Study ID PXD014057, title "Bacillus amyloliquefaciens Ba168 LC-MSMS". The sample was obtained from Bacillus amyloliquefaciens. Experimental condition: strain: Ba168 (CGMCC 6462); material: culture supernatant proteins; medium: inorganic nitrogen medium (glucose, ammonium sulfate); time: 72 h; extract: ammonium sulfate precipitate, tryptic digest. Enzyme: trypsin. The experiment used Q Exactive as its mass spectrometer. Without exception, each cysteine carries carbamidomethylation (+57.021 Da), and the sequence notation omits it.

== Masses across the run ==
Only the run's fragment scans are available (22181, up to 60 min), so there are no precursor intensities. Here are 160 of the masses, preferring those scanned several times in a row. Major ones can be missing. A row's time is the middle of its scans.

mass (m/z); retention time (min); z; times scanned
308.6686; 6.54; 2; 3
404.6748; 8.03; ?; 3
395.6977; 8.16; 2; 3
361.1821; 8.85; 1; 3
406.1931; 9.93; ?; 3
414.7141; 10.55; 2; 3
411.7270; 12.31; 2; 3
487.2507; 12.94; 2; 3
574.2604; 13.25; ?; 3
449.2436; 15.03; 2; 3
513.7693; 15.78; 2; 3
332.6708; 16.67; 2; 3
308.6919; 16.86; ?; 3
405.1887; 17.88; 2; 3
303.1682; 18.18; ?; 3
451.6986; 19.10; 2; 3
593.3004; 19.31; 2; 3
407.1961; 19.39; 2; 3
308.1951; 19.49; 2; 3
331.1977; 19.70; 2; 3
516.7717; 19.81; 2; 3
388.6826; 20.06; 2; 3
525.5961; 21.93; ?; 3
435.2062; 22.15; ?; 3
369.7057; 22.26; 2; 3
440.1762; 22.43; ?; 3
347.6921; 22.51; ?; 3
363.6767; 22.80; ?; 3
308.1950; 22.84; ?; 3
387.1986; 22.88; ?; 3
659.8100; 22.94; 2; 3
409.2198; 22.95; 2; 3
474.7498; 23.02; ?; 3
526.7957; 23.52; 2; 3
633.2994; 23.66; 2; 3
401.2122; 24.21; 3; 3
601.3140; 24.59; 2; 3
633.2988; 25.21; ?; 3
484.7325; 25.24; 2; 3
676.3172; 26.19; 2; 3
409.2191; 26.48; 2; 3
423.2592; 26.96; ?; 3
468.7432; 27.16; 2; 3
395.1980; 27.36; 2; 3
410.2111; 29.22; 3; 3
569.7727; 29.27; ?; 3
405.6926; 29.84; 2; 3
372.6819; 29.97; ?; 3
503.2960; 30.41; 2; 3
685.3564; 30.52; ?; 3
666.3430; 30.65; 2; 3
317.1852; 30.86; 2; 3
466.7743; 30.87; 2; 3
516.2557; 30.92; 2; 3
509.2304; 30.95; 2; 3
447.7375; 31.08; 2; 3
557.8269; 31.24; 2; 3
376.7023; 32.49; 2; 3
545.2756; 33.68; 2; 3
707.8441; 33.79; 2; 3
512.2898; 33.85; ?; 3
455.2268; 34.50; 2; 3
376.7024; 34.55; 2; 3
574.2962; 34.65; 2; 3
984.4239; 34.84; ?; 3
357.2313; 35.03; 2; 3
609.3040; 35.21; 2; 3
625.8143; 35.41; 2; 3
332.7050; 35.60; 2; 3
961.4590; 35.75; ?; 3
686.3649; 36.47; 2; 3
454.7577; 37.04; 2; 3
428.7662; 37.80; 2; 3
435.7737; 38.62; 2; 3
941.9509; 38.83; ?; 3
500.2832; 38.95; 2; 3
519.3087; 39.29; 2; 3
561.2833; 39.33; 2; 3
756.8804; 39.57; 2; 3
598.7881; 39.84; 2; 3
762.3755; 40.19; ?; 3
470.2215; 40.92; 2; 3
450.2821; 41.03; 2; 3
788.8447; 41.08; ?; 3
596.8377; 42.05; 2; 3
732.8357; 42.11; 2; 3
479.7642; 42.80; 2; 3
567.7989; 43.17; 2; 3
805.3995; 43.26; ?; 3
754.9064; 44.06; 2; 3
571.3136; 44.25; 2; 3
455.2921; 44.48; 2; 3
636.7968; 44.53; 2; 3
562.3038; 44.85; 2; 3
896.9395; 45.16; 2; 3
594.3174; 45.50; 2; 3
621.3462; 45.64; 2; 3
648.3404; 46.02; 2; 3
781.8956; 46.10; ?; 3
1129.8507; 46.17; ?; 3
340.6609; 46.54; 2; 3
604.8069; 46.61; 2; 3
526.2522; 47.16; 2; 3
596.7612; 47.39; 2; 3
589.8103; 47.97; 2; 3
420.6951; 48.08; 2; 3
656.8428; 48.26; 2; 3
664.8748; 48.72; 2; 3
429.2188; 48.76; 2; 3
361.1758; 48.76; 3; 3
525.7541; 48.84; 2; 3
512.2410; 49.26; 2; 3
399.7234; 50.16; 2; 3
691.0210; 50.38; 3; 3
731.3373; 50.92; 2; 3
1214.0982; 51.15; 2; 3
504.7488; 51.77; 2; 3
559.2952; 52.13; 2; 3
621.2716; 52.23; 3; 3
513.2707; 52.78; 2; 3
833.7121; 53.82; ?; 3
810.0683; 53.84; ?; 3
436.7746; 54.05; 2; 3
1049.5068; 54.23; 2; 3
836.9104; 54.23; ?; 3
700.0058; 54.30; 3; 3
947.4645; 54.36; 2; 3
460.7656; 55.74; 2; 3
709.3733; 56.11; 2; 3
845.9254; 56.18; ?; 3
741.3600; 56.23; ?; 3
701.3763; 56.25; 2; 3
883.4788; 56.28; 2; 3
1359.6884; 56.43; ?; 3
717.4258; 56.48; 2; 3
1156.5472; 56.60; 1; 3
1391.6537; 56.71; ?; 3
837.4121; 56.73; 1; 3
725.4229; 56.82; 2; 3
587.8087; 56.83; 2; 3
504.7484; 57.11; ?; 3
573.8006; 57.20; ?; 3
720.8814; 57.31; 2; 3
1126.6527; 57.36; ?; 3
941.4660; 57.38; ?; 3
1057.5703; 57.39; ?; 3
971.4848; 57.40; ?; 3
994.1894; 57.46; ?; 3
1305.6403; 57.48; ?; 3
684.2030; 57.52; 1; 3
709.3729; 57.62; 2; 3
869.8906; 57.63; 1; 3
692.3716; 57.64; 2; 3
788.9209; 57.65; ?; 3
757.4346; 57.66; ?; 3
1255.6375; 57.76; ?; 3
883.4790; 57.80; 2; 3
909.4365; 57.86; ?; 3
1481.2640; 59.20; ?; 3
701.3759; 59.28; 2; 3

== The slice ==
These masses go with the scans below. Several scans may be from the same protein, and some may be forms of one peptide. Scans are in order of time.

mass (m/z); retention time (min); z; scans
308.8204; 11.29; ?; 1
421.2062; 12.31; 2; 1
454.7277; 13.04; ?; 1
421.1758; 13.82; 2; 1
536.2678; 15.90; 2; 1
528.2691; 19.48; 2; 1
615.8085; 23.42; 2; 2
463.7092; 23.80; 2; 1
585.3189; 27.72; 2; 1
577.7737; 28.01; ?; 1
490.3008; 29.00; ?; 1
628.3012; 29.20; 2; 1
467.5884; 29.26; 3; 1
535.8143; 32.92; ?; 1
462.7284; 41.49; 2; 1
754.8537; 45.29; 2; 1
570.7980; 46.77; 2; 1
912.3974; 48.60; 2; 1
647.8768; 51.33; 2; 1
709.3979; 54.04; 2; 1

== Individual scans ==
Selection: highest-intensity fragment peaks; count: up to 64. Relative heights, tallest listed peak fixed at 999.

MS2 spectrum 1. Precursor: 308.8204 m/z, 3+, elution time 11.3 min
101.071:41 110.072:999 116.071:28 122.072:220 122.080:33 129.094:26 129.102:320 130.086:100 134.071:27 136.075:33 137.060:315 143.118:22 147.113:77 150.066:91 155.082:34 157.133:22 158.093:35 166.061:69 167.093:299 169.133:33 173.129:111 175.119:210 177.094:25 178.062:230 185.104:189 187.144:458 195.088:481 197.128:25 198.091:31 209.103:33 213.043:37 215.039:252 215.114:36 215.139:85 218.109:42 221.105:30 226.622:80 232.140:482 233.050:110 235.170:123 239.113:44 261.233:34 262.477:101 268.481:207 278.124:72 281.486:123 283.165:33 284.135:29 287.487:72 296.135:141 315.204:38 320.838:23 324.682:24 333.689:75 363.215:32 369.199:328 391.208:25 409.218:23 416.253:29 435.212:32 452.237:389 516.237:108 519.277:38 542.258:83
Peak annotations:
| m/z | ion |
|---|---|
| 110.07 | immonium H |
| 158.09 | y1-NH3+ |
| 167.09 | a2+ |
| 175.12 | y1+ |
| 185.10 | y3++ |
| 187.14 | internal-TI-CO |
| 195.09 | b2+ |
| 197.13 | internal-TI-H2O |
| 215.11 | y2-NH3+ |
| 215.14 | internal-TI |
| 221.11 | internal-HT-H2O |
| 232.14 | y2+ |
| 239.11 | internal-HT |
| 278.12 | b3-H2O+ |
| 287.49 | prec-CH4SO+++ |
| 296.14 | b3+ |
| 369.20 | y3+ |
| 391.21 | b4-H2O+ |
| 409.22 | b4+ |
| 452.24 | y4-CH4SO+ |
| 516.24 | y4+ |
Possible peptides:
1) GHTIM(ox)HGR, probability 99%
From: Beta-ketoacyl-[acyl-carrier-protein] synthase III (fabH, A0AAP3YFR0)

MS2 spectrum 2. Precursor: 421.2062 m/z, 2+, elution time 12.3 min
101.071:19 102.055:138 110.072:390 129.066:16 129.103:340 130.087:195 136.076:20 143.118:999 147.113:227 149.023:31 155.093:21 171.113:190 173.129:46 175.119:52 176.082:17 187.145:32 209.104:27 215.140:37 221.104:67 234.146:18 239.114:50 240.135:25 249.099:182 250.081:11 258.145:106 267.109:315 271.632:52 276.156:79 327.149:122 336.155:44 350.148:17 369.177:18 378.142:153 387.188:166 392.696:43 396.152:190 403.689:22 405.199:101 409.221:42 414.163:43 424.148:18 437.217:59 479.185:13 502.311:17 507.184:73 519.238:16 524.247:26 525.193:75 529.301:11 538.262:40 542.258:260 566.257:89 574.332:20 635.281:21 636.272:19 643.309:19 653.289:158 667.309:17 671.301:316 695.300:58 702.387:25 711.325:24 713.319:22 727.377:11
Peak annotations:
| m/z | ion |
|---|---|
| 102.06 | immonium E |
| 110.07 | immonium H |
| 129.10 | y1-H2O+ |
| 130.09 | y1-NH3+ |
| 143.12 | a2+ |
| 147.11 | y1+ |
| 171.11 | b2+ |
| 239.11 | internal-EH-CO |
| 249.10 | internal-EH-H2O |
| 258.15 | y2-H2O+ |
| 267.11 | internal-EH |
| 271.63 | y4++ |
| 276.16 | y2+ |
| 327.15 | y5-H2O++ |
| 336.16 | y5++ |
| 378.14 | internal-EHE-H2O |
| 387.19 | y3-H2O+ |
| 392.70 | y6++ |
| 396.15 | internal-EHE |
| 405.20 | y3+ |
| 409.22 | a4+ |
| 437.22 | b4+ |
| 524.25 | y4-H2O+ |
| 525.19 | internal-EHEE |
| 538.26 | a5+ |
| 542.26 | y4+ |
| 566.26 | b5+ |
| 653.29 | y5-H2O+ |
| 667.31 | a6+ |
| 671.30 | y5+ |
| 695.30 | b6+ |
Possible peptides:
1) GLEHEEK, probability 99%
From: Aspartyl/glutamyl-tRNA(Asn/Gln) amidotransferase subunit B (gatB, A0AAP7T9M6)

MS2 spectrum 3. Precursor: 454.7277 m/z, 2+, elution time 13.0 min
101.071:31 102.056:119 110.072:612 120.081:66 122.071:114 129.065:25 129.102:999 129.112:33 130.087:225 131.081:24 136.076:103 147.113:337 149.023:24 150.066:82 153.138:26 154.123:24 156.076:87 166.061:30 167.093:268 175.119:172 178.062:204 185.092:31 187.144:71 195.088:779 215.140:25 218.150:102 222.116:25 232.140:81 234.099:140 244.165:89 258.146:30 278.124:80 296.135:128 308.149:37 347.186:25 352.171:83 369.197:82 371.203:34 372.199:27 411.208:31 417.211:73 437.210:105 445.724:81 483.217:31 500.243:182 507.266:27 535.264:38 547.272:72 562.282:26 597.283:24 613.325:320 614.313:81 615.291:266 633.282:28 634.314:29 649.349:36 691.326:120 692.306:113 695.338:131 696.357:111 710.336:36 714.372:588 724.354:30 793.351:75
Relative to scan 1, this peptide measures about 16.00 Da lighter. Shared peaks include scan 1's b2+, b3+, y1+, y2+ and y3+. Moved by the same mass: that scan's y4+ to 500.24.
Peak annotations:
| m/z | ion |
|---|---|
| 110.07 | immonium H |
| 129.11 | immonium R |
| 167.09 | a2+ |
| 175.12 | y1+ |
| 187.14 | internal-TI-CO |
| 195.09 | b2+ |
| 215.14 | internal-TI |
| 232.14 | y2+ |
| 278.12 | b3-H2O+ |
| 296.14 | b3+ |
| 352.17 | y3-NH3+ |
| 369.20 | y3+ |
| 417.21 | y7-H2O++ |
| 445.72 | prec-H2O++ |
| 483.22 | y4-NH3+ |
| 500.24 | y4+ |
| 613.33 | y5+ |
| 696.36 | y6-H2O+ |
| 714.37 | y6+ |
Possible peptides:
1) GHTIMHGR, probability 99%
From: Beta-ketoacyl-[acyl-carrier-protein] synthase III (fabH, A0AAP3YFR0)

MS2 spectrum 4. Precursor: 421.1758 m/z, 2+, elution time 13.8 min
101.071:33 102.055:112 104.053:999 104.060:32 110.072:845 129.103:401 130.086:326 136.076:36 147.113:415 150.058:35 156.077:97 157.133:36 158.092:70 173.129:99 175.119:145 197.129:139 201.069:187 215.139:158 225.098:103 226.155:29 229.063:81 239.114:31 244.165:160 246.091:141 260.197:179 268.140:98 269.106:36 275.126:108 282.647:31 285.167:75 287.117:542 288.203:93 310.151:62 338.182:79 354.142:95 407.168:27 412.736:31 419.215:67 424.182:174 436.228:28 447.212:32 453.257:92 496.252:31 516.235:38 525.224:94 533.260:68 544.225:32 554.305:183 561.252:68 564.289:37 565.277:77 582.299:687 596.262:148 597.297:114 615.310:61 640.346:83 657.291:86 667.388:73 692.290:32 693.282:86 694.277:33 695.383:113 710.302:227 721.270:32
Peak annotations: no ion series assigned
Possible peptides: unidentified

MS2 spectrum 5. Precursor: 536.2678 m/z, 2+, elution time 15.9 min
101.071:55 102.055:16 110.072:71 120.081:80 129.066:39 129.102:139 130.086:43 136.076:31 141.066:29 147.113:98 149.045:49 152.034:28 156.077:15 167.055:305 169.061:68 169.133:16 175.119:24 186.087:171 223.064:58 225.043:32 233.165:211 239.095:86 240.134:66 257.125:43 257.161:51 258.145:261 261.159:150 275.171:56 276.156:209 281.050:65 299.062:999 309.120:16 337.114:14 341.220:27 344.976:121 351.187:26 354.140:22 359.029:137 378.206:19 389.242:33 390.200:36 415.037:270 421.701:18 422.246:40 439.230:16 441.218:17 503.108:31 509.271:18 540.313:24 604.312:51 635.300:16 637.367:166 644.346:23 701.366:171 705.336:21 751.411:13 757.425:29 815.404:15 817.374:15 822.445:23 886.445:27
Peak annotations:
| m/z | ion |
|---|---|
| 101.07 | immonium Q |
| 129.10 | y1-H2O+ |
| 130.09 | y1-NH3+ |
| 147.11 | y1+ |
| 169.06 | b2-NH3+ |
| 186.09 | b2+ |
| 257.13 | b3+ |
| 261.16 | y2+ |
| 351.19 | y6++ |
| 354.14 | b4-NH3+ |
| 540.31 | y5-CH4SO+ |
| 604.31 | y5+ |
| 637.37 | y6-CH4SO+ |
| 701.37 | y6+ |
| 751.41 | y7-CH4SO+ |
| 815.40 | y7+ |
| 822.45 | y8-CH4SO+ |
| 886.45 | y8+ |
Possible peptides:
1) GQANPPM(ox)VNK, probability 99%
From: Aspartyl/glutamyl-tRNA(Asn/Gln) amidotransferase subunit B (gatB, A0AAP7T9M6)

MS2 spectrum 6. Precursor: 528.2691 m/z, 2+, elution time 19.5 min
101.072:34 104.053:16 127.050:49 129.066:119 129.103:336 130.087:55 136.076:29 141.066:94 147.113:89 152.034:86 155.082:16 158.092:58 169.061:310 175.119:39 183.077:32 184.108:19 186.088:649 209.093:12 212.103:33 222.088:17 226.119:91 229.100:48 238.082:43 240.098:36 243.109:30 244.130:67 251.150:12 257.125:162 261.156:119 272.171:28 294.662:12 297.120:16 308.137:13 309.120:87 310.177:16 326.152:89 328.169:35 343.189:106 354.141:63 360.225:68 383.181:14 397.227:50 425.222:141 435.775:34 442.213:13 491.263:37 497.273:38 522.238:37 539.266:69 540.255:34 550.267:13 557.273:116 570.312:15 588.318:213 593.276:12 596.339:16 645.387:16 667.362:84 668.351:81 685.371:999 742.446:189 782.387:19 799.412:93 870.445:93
Compared with scan 5, this peptide measures about 16.00 Da lighter. Recurring here: that scan's b2+, b3+, y1+ and y2+. Shifted by that mass, divided by the ion's charge: that scan's y5+ to 588.32, y6+ to 685.37, y6++ to 343.19, y7+ to 799.41, y8+ to 870.45.
Peak annotations:
| m/z | ion |
|---|---|
| 101.07 | immonium Q |
| 104.05 | immonium M |
| 129.10 | y1-H2O+ |
| 130.09 | y1-NH3+ |
| 147.11 | y1+ |
| 158.09 | a2+ |
| 169.06 | b2-NH3+ |
| 184.11 | internal-NP-CO |
| 186.09 | b2+ |
| 212.10 | internal-NP |
| 229.10 | internal-PM |
| 240.10 | b3-NH3+ |
| 244.13 | y2-NH3+ |
| 257.13 | b3+ |
| 261.16 | y2+ |
| 294.66 | y5++ |
| 326.15 | internal-PPM |
| 328.17 | internal-PMV |
| 343.19 | y6++ |
| 354.14 | b4-NH3+ |
| 360.23 | y3+ |
| 425.22 | internal-PPMV |
| 442.21 | internal-PMVN |
| 491.26 | y4+ |
| 539.27 | internal-PPMVN |
| 588.32 | y5+ |
| 685.37 | y6+ |
| 782.39 | y7-NH3+ |
| 799.41 | y7+ |
| 870.45 | y8+ |
Possible peptides:
1) GQANPPMVNK, probability 99%
From: Aspartyl/glutamyl-tRNA(Asn/Gln) amidotransferase subunit B (gatB, A0AAP7T9M6)

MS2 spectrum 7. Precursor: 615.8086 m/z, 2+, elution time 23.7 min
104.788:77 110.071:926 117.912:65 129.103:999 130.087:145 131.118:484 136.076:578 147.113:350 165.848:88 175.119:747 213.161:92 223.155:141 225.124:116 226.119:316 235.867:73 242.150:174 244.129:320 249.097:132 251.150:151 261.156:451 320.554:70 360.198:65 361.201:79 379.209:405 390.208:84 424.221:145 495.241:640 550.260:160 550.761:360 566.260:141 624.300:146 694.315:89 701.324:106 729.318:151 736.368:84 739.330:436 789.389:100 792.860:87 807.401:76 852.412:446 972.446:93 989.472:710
Peak annotations:
| m/z | ion |
|---|---|
| 110.07 | immonium H |
| 129.10 | y1-H2O+ |
| 130.09 | y1-NH3+ |
| 136.08 | immonium Y |
| 147.11 | y1+ |
| 223.16 | internal-HL-CO |
| 225.12 | b2-NH3+ |
| 242.15 | b2+ |
| 244.13 | y2-NH3+ |
| 251.15 | internal-HL |
| 261.16 | y2+ |
| 361.20 | b3-H2O+ |
| 379.21 | b3+ |
| 424.22 | y3+ |
| 495.24 | y8++ |
| 550.26 | y9-H2O++ |
| 550.76 | y9-NH3++ |
| 624.30 | y5+ |
| 736.37 | b6+ |
| 739.33 | y6+ |
| 789.39 | b7-H2O+ |
| 807.40 | b7+ |
| 852.41 | y7+ |
| 972.45 | y8-NH3+ |
| 989.47 | y8+ |
Possible peptides:
1) IQHLDEAYNK, probability 99%
From: Protein YvfG (yvfG, A0A0D7XUA8)

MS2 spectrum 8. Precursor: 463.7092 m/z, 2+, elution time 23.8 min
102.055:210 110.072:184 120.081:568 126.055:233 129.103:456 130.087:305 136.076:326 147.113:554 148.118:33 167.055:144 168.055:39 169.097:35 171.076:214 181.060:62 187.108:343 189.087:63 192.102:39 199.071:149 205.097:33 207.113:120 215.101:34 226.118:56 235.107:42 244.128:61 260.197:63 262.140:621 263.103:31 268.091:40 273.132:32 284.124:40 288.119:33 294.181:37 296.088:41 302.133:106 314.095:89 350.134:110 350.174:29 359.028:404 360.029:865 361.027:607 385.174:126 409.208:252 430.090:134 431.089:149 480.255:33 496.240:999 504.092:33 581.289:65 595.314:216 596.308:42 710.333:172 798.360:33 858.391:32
Peak annotations:
| m/z | ion |
|---|---|
| 102.06 | a1+ |
| 120.08 | immonium F |
| 129.10 | y1-H2O+ |
| 130.09 | y1-NH3+ |
| 147.11 | y1+ |
| 148.12 | y1+ iso1 |
| 169.10 | internal-VS-H2O |
| 187.11 | internal-VS |
| 189.09 | a2+ |
| 199.07 | b2-H2O+ |
| 207.11 | internal-SF-CO |
| 215.10 | internal-DV |
| 235.11 | internal-SF |
| 244.13 | y2-H2O+ |
| 262.14 | y2+ |
| 263.10 | internal-FD |
| 284.12 | internal-SDV-H2O |
| 302.13 | internal-SDV |
| 314.10 | b3-H2O+ |
| 350.13 | internal-SFD |
| 409.21 | y3+ |
| 496.24 | y4+ |
| 595.31 | y5+ |
| 710.33 | y6+ |
Possible peptides:
1) ESDVSFDK, probability 99%
From: 5'-methylthioadenosine/S-adenosylhomocysteine nucleosidase (mtnN, A0A1Y0XHM2)

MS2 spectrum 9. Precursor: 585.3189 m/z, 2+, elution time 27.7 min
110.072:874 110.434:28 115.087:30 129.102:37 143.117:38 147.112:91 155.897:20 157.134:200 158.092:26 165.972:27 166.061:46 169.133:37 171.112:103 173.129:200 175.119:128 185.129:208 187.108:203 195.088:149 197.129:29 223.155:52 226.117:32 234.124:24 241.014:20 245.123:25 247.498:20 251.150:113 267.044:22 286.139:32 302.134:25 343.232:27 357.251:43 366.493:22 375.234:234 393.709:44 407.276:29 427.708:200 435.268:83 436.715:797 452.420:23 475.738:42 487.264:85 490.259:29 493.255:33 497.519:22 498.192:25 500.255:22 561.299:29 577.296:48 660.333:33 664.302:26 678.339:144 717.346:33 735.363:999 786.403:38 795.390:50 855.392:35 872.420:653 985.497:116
Peak annotations:
| m/z | ion |
|---|---|
| 110.07 | immonium H |
| 157.13 | a2+ |
| 158.09 | y1-NH3+ |
| 175.12 | y1+ |
| 185.13 | b2+ |
| 195.09 | internal-HG |
| 223.16 | internal-IH-CO |
| 245.12 | y2-NH3+ |
| 251.15 | internal-IH |
| 375.23 | y3+ |
| 407.28 | a4+ |
| 427.71 | y8-H2O++ |
| 435.27 | b4+ |
| 436.72 | y8++ |
| 490.26 | y4+ |
| 493.26 | y9++ |
| 577.30 | y5+ |
| 660.33 | y6-H2O+ |
| 678.34 | y6+ |
| 717.35 | y7-H2O+ |
| 735.36 | y7+ |
| 795.39 | b8+ |
| 855.39 | y8-NH3+ |
| 872.42 | y8+ |
| 985.50 | y9+ |
Possible peptides:
1) ALIHGTSDISR, probability 99%
From: Thiazole biosynthesis adenylyltransferase ThiF (thiF, A0AAP3YEG6)

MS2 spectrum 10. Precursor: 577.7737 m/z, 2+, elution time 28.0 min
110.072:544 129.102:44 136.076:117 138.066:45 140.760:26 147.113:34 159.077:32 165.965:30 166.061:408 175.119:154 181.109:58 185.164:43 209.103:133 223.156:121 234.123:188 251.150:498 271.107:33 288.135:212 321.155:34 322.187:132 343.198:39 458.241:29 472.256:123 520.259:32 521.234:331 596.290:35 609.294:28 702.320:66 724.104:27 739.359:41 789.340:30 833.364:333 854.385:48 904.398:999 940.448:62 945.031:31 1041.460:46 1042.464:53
Peak annotations:
| m/z | ion |
|---|---|
| 110.07 | immonium H |
| 136.08 | immonium Y |
| 175.12 | y1+ |
| 181.11 | internal-HA-CO |
| 209.10 | internal-HA |
| 223.16 | a2+ |
| 251.15 | b2+ |
| 321.16 | y2-NH3+ |
| 322.19 | b3+ |
| 521.23 | y8++ |
| 702.32 | y5+ |
| 833.36 | y6+ |
| 904.40 | y7+ |
| 1041.46 | y8+ |
| 1042.46 | y8+ iso1 |
Possible peptides:
1) IHAMNSYYR, probability 99%
From: Protein YvfG (yvfG, A0A0D7XUA8)

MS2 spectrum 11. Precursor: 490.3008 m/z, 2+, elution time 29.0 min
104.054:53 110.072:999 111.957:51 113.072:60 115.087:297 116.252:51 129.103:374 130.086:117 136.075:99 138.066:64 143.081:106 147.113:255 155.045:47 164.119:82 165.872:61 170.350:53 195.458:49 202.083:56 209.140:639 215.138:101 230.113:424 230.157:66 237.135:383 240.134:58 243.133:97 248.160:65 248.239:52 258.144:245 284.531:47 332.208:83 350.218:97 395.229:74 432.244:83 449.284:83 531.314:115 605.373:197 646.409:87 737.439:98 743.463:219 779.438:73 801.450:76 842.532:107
Peak annotations:
| m/z | ion |
|---|---|
| 110.07 | immonium H |
| 129.10 | y1-H2O+ |
| 130.09 | y1-NH3+ |
| 147.11 | y1+ |
| 209.14 | a2+ |
| 237.14 | b2+ |
| 258.14 | y2-H2O+ |
| 332.21 | b3-H2O+ |
| 350.22 | b3+ |
| 432.24 | y4+ |
| 449.28 | b4+ |
| 531.31 | y5+ |
| 605.37 | b6+ |
| 743.46 | y7+ |
| 842.53 | y8+ |
Possible peptides:
1) HVLVVGVEK, probability 99%
From: Beta-ketoacyl-[acyl-carrier-protein] synthase III (fabH, A0AAP3YFR0)

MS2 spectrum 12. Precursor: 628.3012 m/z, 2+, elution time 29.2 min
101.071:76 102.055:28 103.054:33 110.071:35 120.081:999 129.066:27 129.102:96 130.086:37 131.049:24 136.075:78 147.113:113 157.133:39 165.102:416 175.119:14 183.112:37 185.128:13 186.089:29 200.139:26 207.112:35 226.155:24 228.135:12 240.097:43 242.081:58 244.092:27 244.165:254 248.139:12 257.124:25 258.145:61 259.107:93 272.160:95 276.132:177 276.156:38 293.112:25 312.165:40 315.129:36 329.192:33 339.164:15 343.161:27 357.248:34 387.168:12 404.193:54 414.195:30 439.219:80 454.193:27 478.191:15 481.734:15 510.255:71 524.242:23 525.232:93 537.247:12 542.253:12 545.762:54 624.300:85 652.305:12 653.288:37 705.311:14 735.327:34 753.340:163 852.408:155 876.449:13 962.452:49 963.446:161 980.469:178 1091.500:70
Peak annotations:
| m/z | ion |
|---|---|
| 101.07 | immonium Q |
| 102.06 | immonium E |
| 120.08 | immonium F |
| 129.10 | y1-H2O+ |
| 130.09 | y1-NH3+ |
| 136.08 | immonium Y |
| 147.11 | y1+ |
| 186.09 | internal-NA |
| 200.14 | internal-QV-CO |
| 228.14 | internal-QV |
| 244.09 | internal-EN |
| 248.14 | a2+ |
| 257.12 | internal-QQ |
| 258.15 | y2-H2O+ |
| 259.11 | b2-NH3+ |
| 276.13 | b2+ |
| 276.16 | y2+ |
| 293.11 | internal-YE |
| 315.13 | internal-ENA |
| 343.16 | internal-VEN |
| 387.17 | b3-NH3+ |
| 404.19 | b3+ |
| 414.20 | internal-VENA |
| 439.22 | y3+ |
| 478.19 | internal-ENAY |
| 481.73 | y8-H2O++ |
| 510.26 | y4+ |
| 545.76 | y9-H2O++ |
| 624.30 | y5+ |
| 735.33 | y6-H2O+ |
| 753.34 | y6+ |
| 852.41 | y7+ |
| 963.45 | y8-NH3+ |
| 980.47 | y8+ |
Possible peptides:
1) FQQVENAYEK, probability 99%
From: UPF0223 protein PV946_09065 (PV946_09065, A0AAP4DI31)

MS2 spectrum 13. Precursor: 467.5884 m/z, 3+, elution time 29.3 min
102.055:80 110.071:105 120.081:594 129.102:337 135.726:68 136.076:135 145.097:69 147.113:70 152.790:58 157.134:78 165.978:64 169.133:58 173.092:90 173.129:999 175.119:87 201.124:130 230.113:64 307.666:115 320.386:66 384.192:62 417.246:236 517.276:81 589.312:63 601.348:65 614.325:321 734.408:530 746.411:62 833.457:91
Peak annotations: no ion series assigned
Possible peptides: no reliable match

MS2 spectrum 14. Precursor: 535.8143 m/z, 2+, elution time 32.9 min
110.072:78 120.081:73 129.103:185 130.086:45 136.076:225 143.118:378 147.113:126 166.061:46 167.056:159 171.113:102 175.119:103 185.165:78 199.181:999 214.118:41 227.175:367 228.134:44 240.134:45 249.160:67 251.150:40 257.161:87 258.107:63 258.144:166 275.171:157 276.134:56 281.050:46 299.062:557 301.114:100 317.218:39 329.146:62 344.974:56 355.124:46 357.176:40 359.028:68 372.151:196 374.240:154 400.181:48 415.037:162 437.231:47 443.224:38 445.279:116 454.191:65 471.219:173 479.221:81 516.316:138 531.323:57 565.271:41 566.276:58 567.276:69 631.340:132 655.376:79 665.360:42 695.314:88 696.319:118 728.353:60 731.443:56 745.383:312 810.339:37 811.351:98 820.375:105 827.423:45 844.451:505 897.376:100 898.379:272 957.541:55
Peak annotations:
| m/z | ion |
|---|---|
| 129.10 | y1-H2O+ |
| 130.09 | y1-NH3+ |
| 143.12 | internal-AV-CO |
| 147.11 | y1+ |
| 171.11 | internal-AV |
| 199.18 | a2+ |
| 214.12 | internal-VN |
| 227.18 | b2+ |
| 228.13 | internal-VQ |
| 257.16 | y2-H2O+ |
| 258.11 | internal-DAA |
| 258.14 | y2-NH3+ |
| 275.17 | y2+ |
| 301.11 | internal-NDA |
| 329.15 | internal-VND |
| 357.18 | internal-DAAV |
| 372.15 | internal-NDAA |
| 374.24 | y3+ |
| 400.18 | internal-VNDA |
| 445.28 | y4+ |
| 516.32 | y5+ |
| 631.34 | y6+ |
| 728.35 | y7-NH3+ |
| 745.38 | y7+ |
| 827.42 | y8-NH3+ |
| 844.45 | y8+ |
| 957.54 | y9+ |
Possible peptides:
1) LIVNDAAVQK, probability 99%
From: Thiazole biosynthesis adenylyltransferase ThiF (thiF, A0AAP3YEG6)

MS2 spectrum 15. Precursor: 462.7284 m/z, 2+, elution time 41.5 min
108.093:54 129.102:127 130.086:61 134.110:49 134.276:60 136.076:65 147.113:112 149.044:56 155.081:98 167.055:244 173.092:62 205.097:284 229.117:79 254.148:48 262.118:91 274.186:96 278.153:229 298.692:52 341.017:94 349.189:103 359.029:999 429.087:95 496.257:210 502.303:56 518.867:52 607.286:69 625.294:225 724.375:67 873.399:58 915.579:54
Peak annotations:
| m/z | ion |
|---|---|
| 129.10 | y1-H2O+ |
| 130.09 | y1-NH3+ |
| 147.11 | y1+ |
| 173.09 | a2+ |
| 278.15 | y2+ |
| 349.19 | y3+ |
| 496.26 | y4+ |
| 607.29 | y5-H2O+ |
| 625.29 | y5+ |
| 724.38 | y6+ |
Possible peptides:
1) EAVEFAMK, probability 99%
From: Aspartyl/glutamyl-tRNA(Asn/Gln) amidotransferase subunit B (gatB, A0AAP7T9M6)

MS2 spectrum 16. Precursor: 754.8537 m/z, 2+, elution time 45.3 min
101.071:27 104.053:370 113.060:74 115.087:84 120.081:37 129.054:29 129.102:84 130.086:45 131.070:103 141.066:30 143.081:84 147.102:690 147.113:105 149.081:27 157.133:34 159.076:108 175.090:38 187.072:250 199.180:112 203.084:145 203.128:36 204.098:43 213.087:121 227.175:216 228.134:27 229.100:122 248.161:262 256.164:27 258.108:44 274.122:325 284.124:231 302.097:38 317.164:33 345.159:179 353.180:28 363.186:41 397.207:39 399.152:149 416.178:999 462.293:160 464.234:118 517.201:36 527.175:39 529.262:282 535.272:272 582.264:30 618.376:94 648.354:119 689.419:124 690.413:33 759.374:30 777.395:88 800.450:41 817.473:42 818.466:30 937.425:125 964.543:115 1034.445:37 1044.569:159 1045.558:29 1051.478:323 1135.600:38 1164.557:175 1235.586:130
Peak annotations:
| m/z | ion |
|---|---|
| 104.05 | immonium M |
| 115.09 | a2+ |
| 129.10 | y1-H2O+ |
| 130.09 | y1-NH3+ |
| 143.08 | b2+ |
| 147.11 | y1+ |
| 248.16 | y2+ |
| 274.12 | b3+ |
| 317.16 | a4+ |
| 345.16 | b4+ |
| 363.19 | y3+ |
| 464.23 | y4+ |
| 535.27 | y5+ |
| 648.35 | y6+ |
| 777.40 | y7+ |
| 937.43 | y8+ |
| 1034.45 | y9-NH3+ |
| 1051.48 | y9+ |
| 1164.56 | y10+ |
| 1235.59 | y11+ |
Possible peptides:
1) AAMALNCEIATDTK, probability 90%
From: Aspartyl/glutamyl-tRNA(Asn/Gln) amidotransferase subunit B (gatB, A0AAP7T9M6)

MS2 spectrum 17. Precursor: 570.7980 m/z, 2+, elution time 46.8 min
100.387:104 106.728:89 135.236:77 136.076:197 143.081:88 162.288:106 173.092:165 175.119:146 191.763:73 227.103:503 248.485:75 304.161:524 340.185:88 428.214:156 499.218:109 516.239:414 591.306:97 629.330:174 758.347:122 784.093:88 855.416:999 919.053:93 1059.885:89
Peak annotations:
| m/z | ion |
|---|---|
| 173.09 | b2+ |
| 175.12 | y1+ |
| 227.10 | internal-PE |
| 304.16 | y2+ |
| 340.19 | internal-IPE |
| 428.21 | y7++ |
| 499.22 | y4-NH3+ |
| 516.24 | y4+ |
| 629.33 | y5+ |
| 855.42 | y7+ |
Possible peptides:
1) ATIPELPDER, probability 99%
From: Aspartyl/glutamyl-tRNA(Asn/Gln) amidotransferase subunit B (gatB, A0AAP7T9M6)

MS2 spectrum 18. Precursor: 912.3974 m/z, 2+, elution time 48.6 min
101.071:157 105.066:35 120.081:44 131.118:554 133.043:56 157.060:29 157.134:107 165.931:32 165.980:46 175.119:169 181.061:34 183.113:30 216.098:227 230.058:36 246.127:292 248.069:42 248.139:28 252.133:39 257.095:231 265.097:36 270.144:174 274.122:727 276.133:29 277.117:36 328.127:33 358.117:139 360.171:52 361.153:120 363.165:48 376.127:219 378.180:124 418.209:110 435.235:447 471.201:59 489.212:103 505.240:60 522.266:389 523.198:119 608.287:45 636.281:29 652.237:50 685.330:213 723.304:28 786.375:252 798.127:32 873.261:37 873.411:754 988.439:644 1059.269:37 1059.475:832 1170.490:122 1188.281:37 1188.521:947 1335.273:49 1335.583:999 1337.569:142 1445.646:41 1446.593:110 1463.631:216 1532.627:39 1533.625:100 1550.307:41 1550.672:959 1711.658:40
Peak annotations:
| m/z | ion |
|---|---|
| 101.07 | immonium Q |
| 120.08 | immonium F |
| 133.04 | immonium C(cam) |
| 175.12 | y1+ |
| 216.10 | internal-SQ |
| 230.06 | internal-CS-H2O |
| 246.13 | a2+ |
| 248.07 | internal-CS |
| 248.14 | internal-QF-CO |
| 274.12 | b2+ |
| 276.13 | internal-QF |
| 277.12 | internal-FE |
| 358.12 | internal-CSQ-H2O |
| 361.15 | b3+ |
| 363.17 | internal-SQF |
| 376.13 | internal-CSQ |
| 418.21 | y3-NH3+ |
| 435.24 | y3+ |
| 471.20 | b4-H2O+ |
| 489.21 | b4+ |
| 505.24 | y4-NH3+ |
| 522.27 | y4+ |
| 523.20 | internal-CSQF |
| 608.29 | a5+ |
| 636.28 | b5+ |
| 685.33 | y5+ |
| 786.38 | y6+ |
| 873.41 | y7+ |
| 988.44 | y8+ |
| 1059.48 | y9+ |
| 1188.52 | y10+ |
| 1335.58 | y11+ |
| 1463.63 | y12+ |
| 1550.67 | y13+ |
Possible peptides:
1) ICSQFEADSTYSPYR, probability 99%
From: UPF0223 protein PV946_09065 (PV946_09065, A0AAP4DI31)

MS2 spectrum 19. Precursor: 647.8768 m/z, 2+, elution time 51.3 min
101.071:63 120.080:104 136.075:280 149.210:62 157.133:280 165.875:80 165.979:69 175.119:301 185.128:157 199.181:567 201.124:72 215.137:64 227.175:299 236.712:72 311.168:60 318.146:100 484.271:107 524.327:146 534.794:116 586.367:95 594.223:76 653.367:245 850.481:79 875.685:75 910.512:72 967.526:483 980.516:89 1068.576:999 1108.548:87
Peak annotations:
| m/z | ion |
|---|---|
| 175.12 | y1+ |
| 199.18 | a2+ |
| 201.12 | internal-SI |
| 215.14 | internal-LT |
| 227.18 | b2+ |
| 484.27 | y9++ |
| 524.33 | y4+ |
| 534.79 | y10++ |
| 653.37 | y5+ |
| 910.51 | y8+ |
| 967.53 | y9+ |
| 1068.58 | y10+ |
Possible peptides:
1) LLTGGSIEHVLR, probability 99%
From: Thiazole biosynthesis adenylyltransferase ThiF (thiF, A0AAP3YEG6)

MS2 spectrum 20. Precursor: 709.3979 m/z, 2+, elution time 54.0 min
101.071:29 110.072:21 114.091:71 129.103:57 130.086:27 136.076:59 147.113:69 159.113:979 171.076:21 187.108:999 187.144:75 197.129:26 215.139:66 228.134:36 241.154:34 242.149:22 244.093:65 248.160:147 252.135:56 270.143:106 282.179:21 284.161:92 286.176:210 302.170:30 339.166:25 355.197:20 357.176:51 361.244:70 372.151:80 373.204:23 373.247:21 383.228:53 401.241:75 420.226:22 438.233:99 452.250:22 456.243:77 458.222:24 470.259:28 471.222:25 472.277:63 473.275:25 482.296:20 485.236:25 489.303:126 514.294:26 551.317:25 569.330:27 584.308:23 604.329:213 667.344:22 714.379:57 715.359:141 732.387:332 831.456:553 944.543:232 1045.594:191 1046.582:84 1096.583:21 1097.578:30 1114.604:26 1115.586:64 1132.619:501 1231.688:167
Peak annotations:
| m/z | ion |
|---|---|
| 101.07 | immonium Q |
| 129.10 | y1-H2O+ |
| 130.09 | y1-NH3+ |
| 147.11 | y1+ |
| 159.11 | a2+ |
| 187.11 | b2+ |
| 187.14 | internal-TL-CO |
| 197.13 | internal-TL-H2O |
| 215.14 | internal-TL |
| 228.13 | internal-VQ |
| 242.15 | internal-QL |
| 244.09 | internal-QD |
| 248.16 | y2+ |
| 284.16 | internal-STL-H2O |
| 286.18 | b3+ |
| 302.17 | internal-STL |
| 355.20 | b4-H2O+ |
| 357.18 | internal-DQL |
| 361.24 | y3+ |
| 372.15 | internal-QDQ |
| 373.20 | b4+ |
| 401.24 | internal-VSTL |
| 456.24 | b5-H2O+ |
| 458.22 | internal-DQLT |
| 471.22 | internal-VQDQ |
| 472.28 | y4-NH3+ |
| 485.24 | internal-QDQL |
| 489.30 | y4+ |
| 514.29 | y9-H2O++ |
| 569.33 | b6-H2O+ |
| 604.33 | y5+ |
| 714.38 | y6-H2O+ |
| 715.36 | y6-NH3+ |
| 732.39 | y6+ |
| 831.46 | y7+ |
| 944.54 | y8+ |
| 1045.59 | y9+ |
| 1114.60 | y10-H2O+ |
| 1115.59 | y10-NH3+ |
| 1132.62 | y10+ |
| 1231.69 | y11+ |
Possible peptides:
1) SVVSTLVQDQLTK, probability 99%
From: Protein YvfG (yvfG, A0A0D7XUA8)

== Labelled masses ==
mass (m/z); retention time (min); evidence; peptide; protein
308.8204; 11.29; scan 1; GHTIM(ox)HGR; fabH
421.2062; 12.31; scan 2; GLEHEEK; gatB
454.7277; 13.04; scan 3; GHTIMHGR; fabH
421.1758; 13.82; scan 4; unknown; -
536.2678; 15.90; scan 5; GQANPPM(ox)VNK; gatB
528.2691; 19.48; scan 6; GQANPPMVNK; gatB
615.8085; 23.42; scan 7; IQHLDEAYNK; yvfG
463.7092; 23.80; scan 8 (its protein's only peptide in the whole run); ESDVSFDK; mtnN (rests on one peptide)
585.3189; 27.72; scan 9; ALIHGTSDISR; thiF
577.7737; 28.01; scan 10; IHAMNSYYR; yvfG
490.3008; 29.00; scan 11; HVLVVGVEK; fabH
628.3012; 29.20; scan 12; FQQVENAYEK; UPF0223 protein PV946_09065 (A0AAP4DI31)
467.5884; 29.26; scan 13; unknown; -
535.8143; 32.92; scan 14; LIVNDAAVQK; thiF
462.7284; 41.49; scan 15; EAVEFAMK; gatB
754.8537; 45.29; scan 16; AAMALNCEIATDTK; gatB
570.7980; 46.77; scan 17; ATIPELPDER; gatB
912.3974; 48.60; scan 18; ICSQFEADSTYSPYR; UPF0223 protein PV946_09065 (A0AAP4DI31)
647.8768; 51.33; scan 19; LLTGGSIEHVLR; thiF
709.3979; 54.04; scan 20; SVVSTLVQDQLTK; yvfG

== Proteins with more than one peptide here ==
- Scans 1, 3 and 11: 2 peptides of Beta-ketoacyl-[acyl-carrier-protein] synthase III (fabH, A0AAP3YFR0). These scans cover residues 133-141 and 196-203 of its 312 residues.
- Scans 2, 5, 6, 15, 16 and 17: 5 peptides of Aspartyl/glutamyl-tRNA(Asn/Gln) amidotransferase subunit B (gatB, A0AAP7T9M6). These scans cover residues 54-75, 224-230, 291-300 and 458-467 of its 476 residues.
- Scans 7, 10 and 20: 3 peptides of Protein YvfG (yvfG, A0A0D7XUA8). These scans cover residues 27-48 and 56-65 of its 72 residues.
- Scans 9, 14 and 19: 3 peptides of Thiazole biosynthesis adenylyltransferase ThiF (thiF, A0AAP3YEG6). These scans cover residues 131-140, 205-216 and 316-326 of its 336 residues.
- Scans 12 and 18: 2 peptides of UPF0223 protein PV946_09065 (PV946_09065, A0AAP4DI31). These scans cover residues 23-32 and 59-73 of its 88 residues.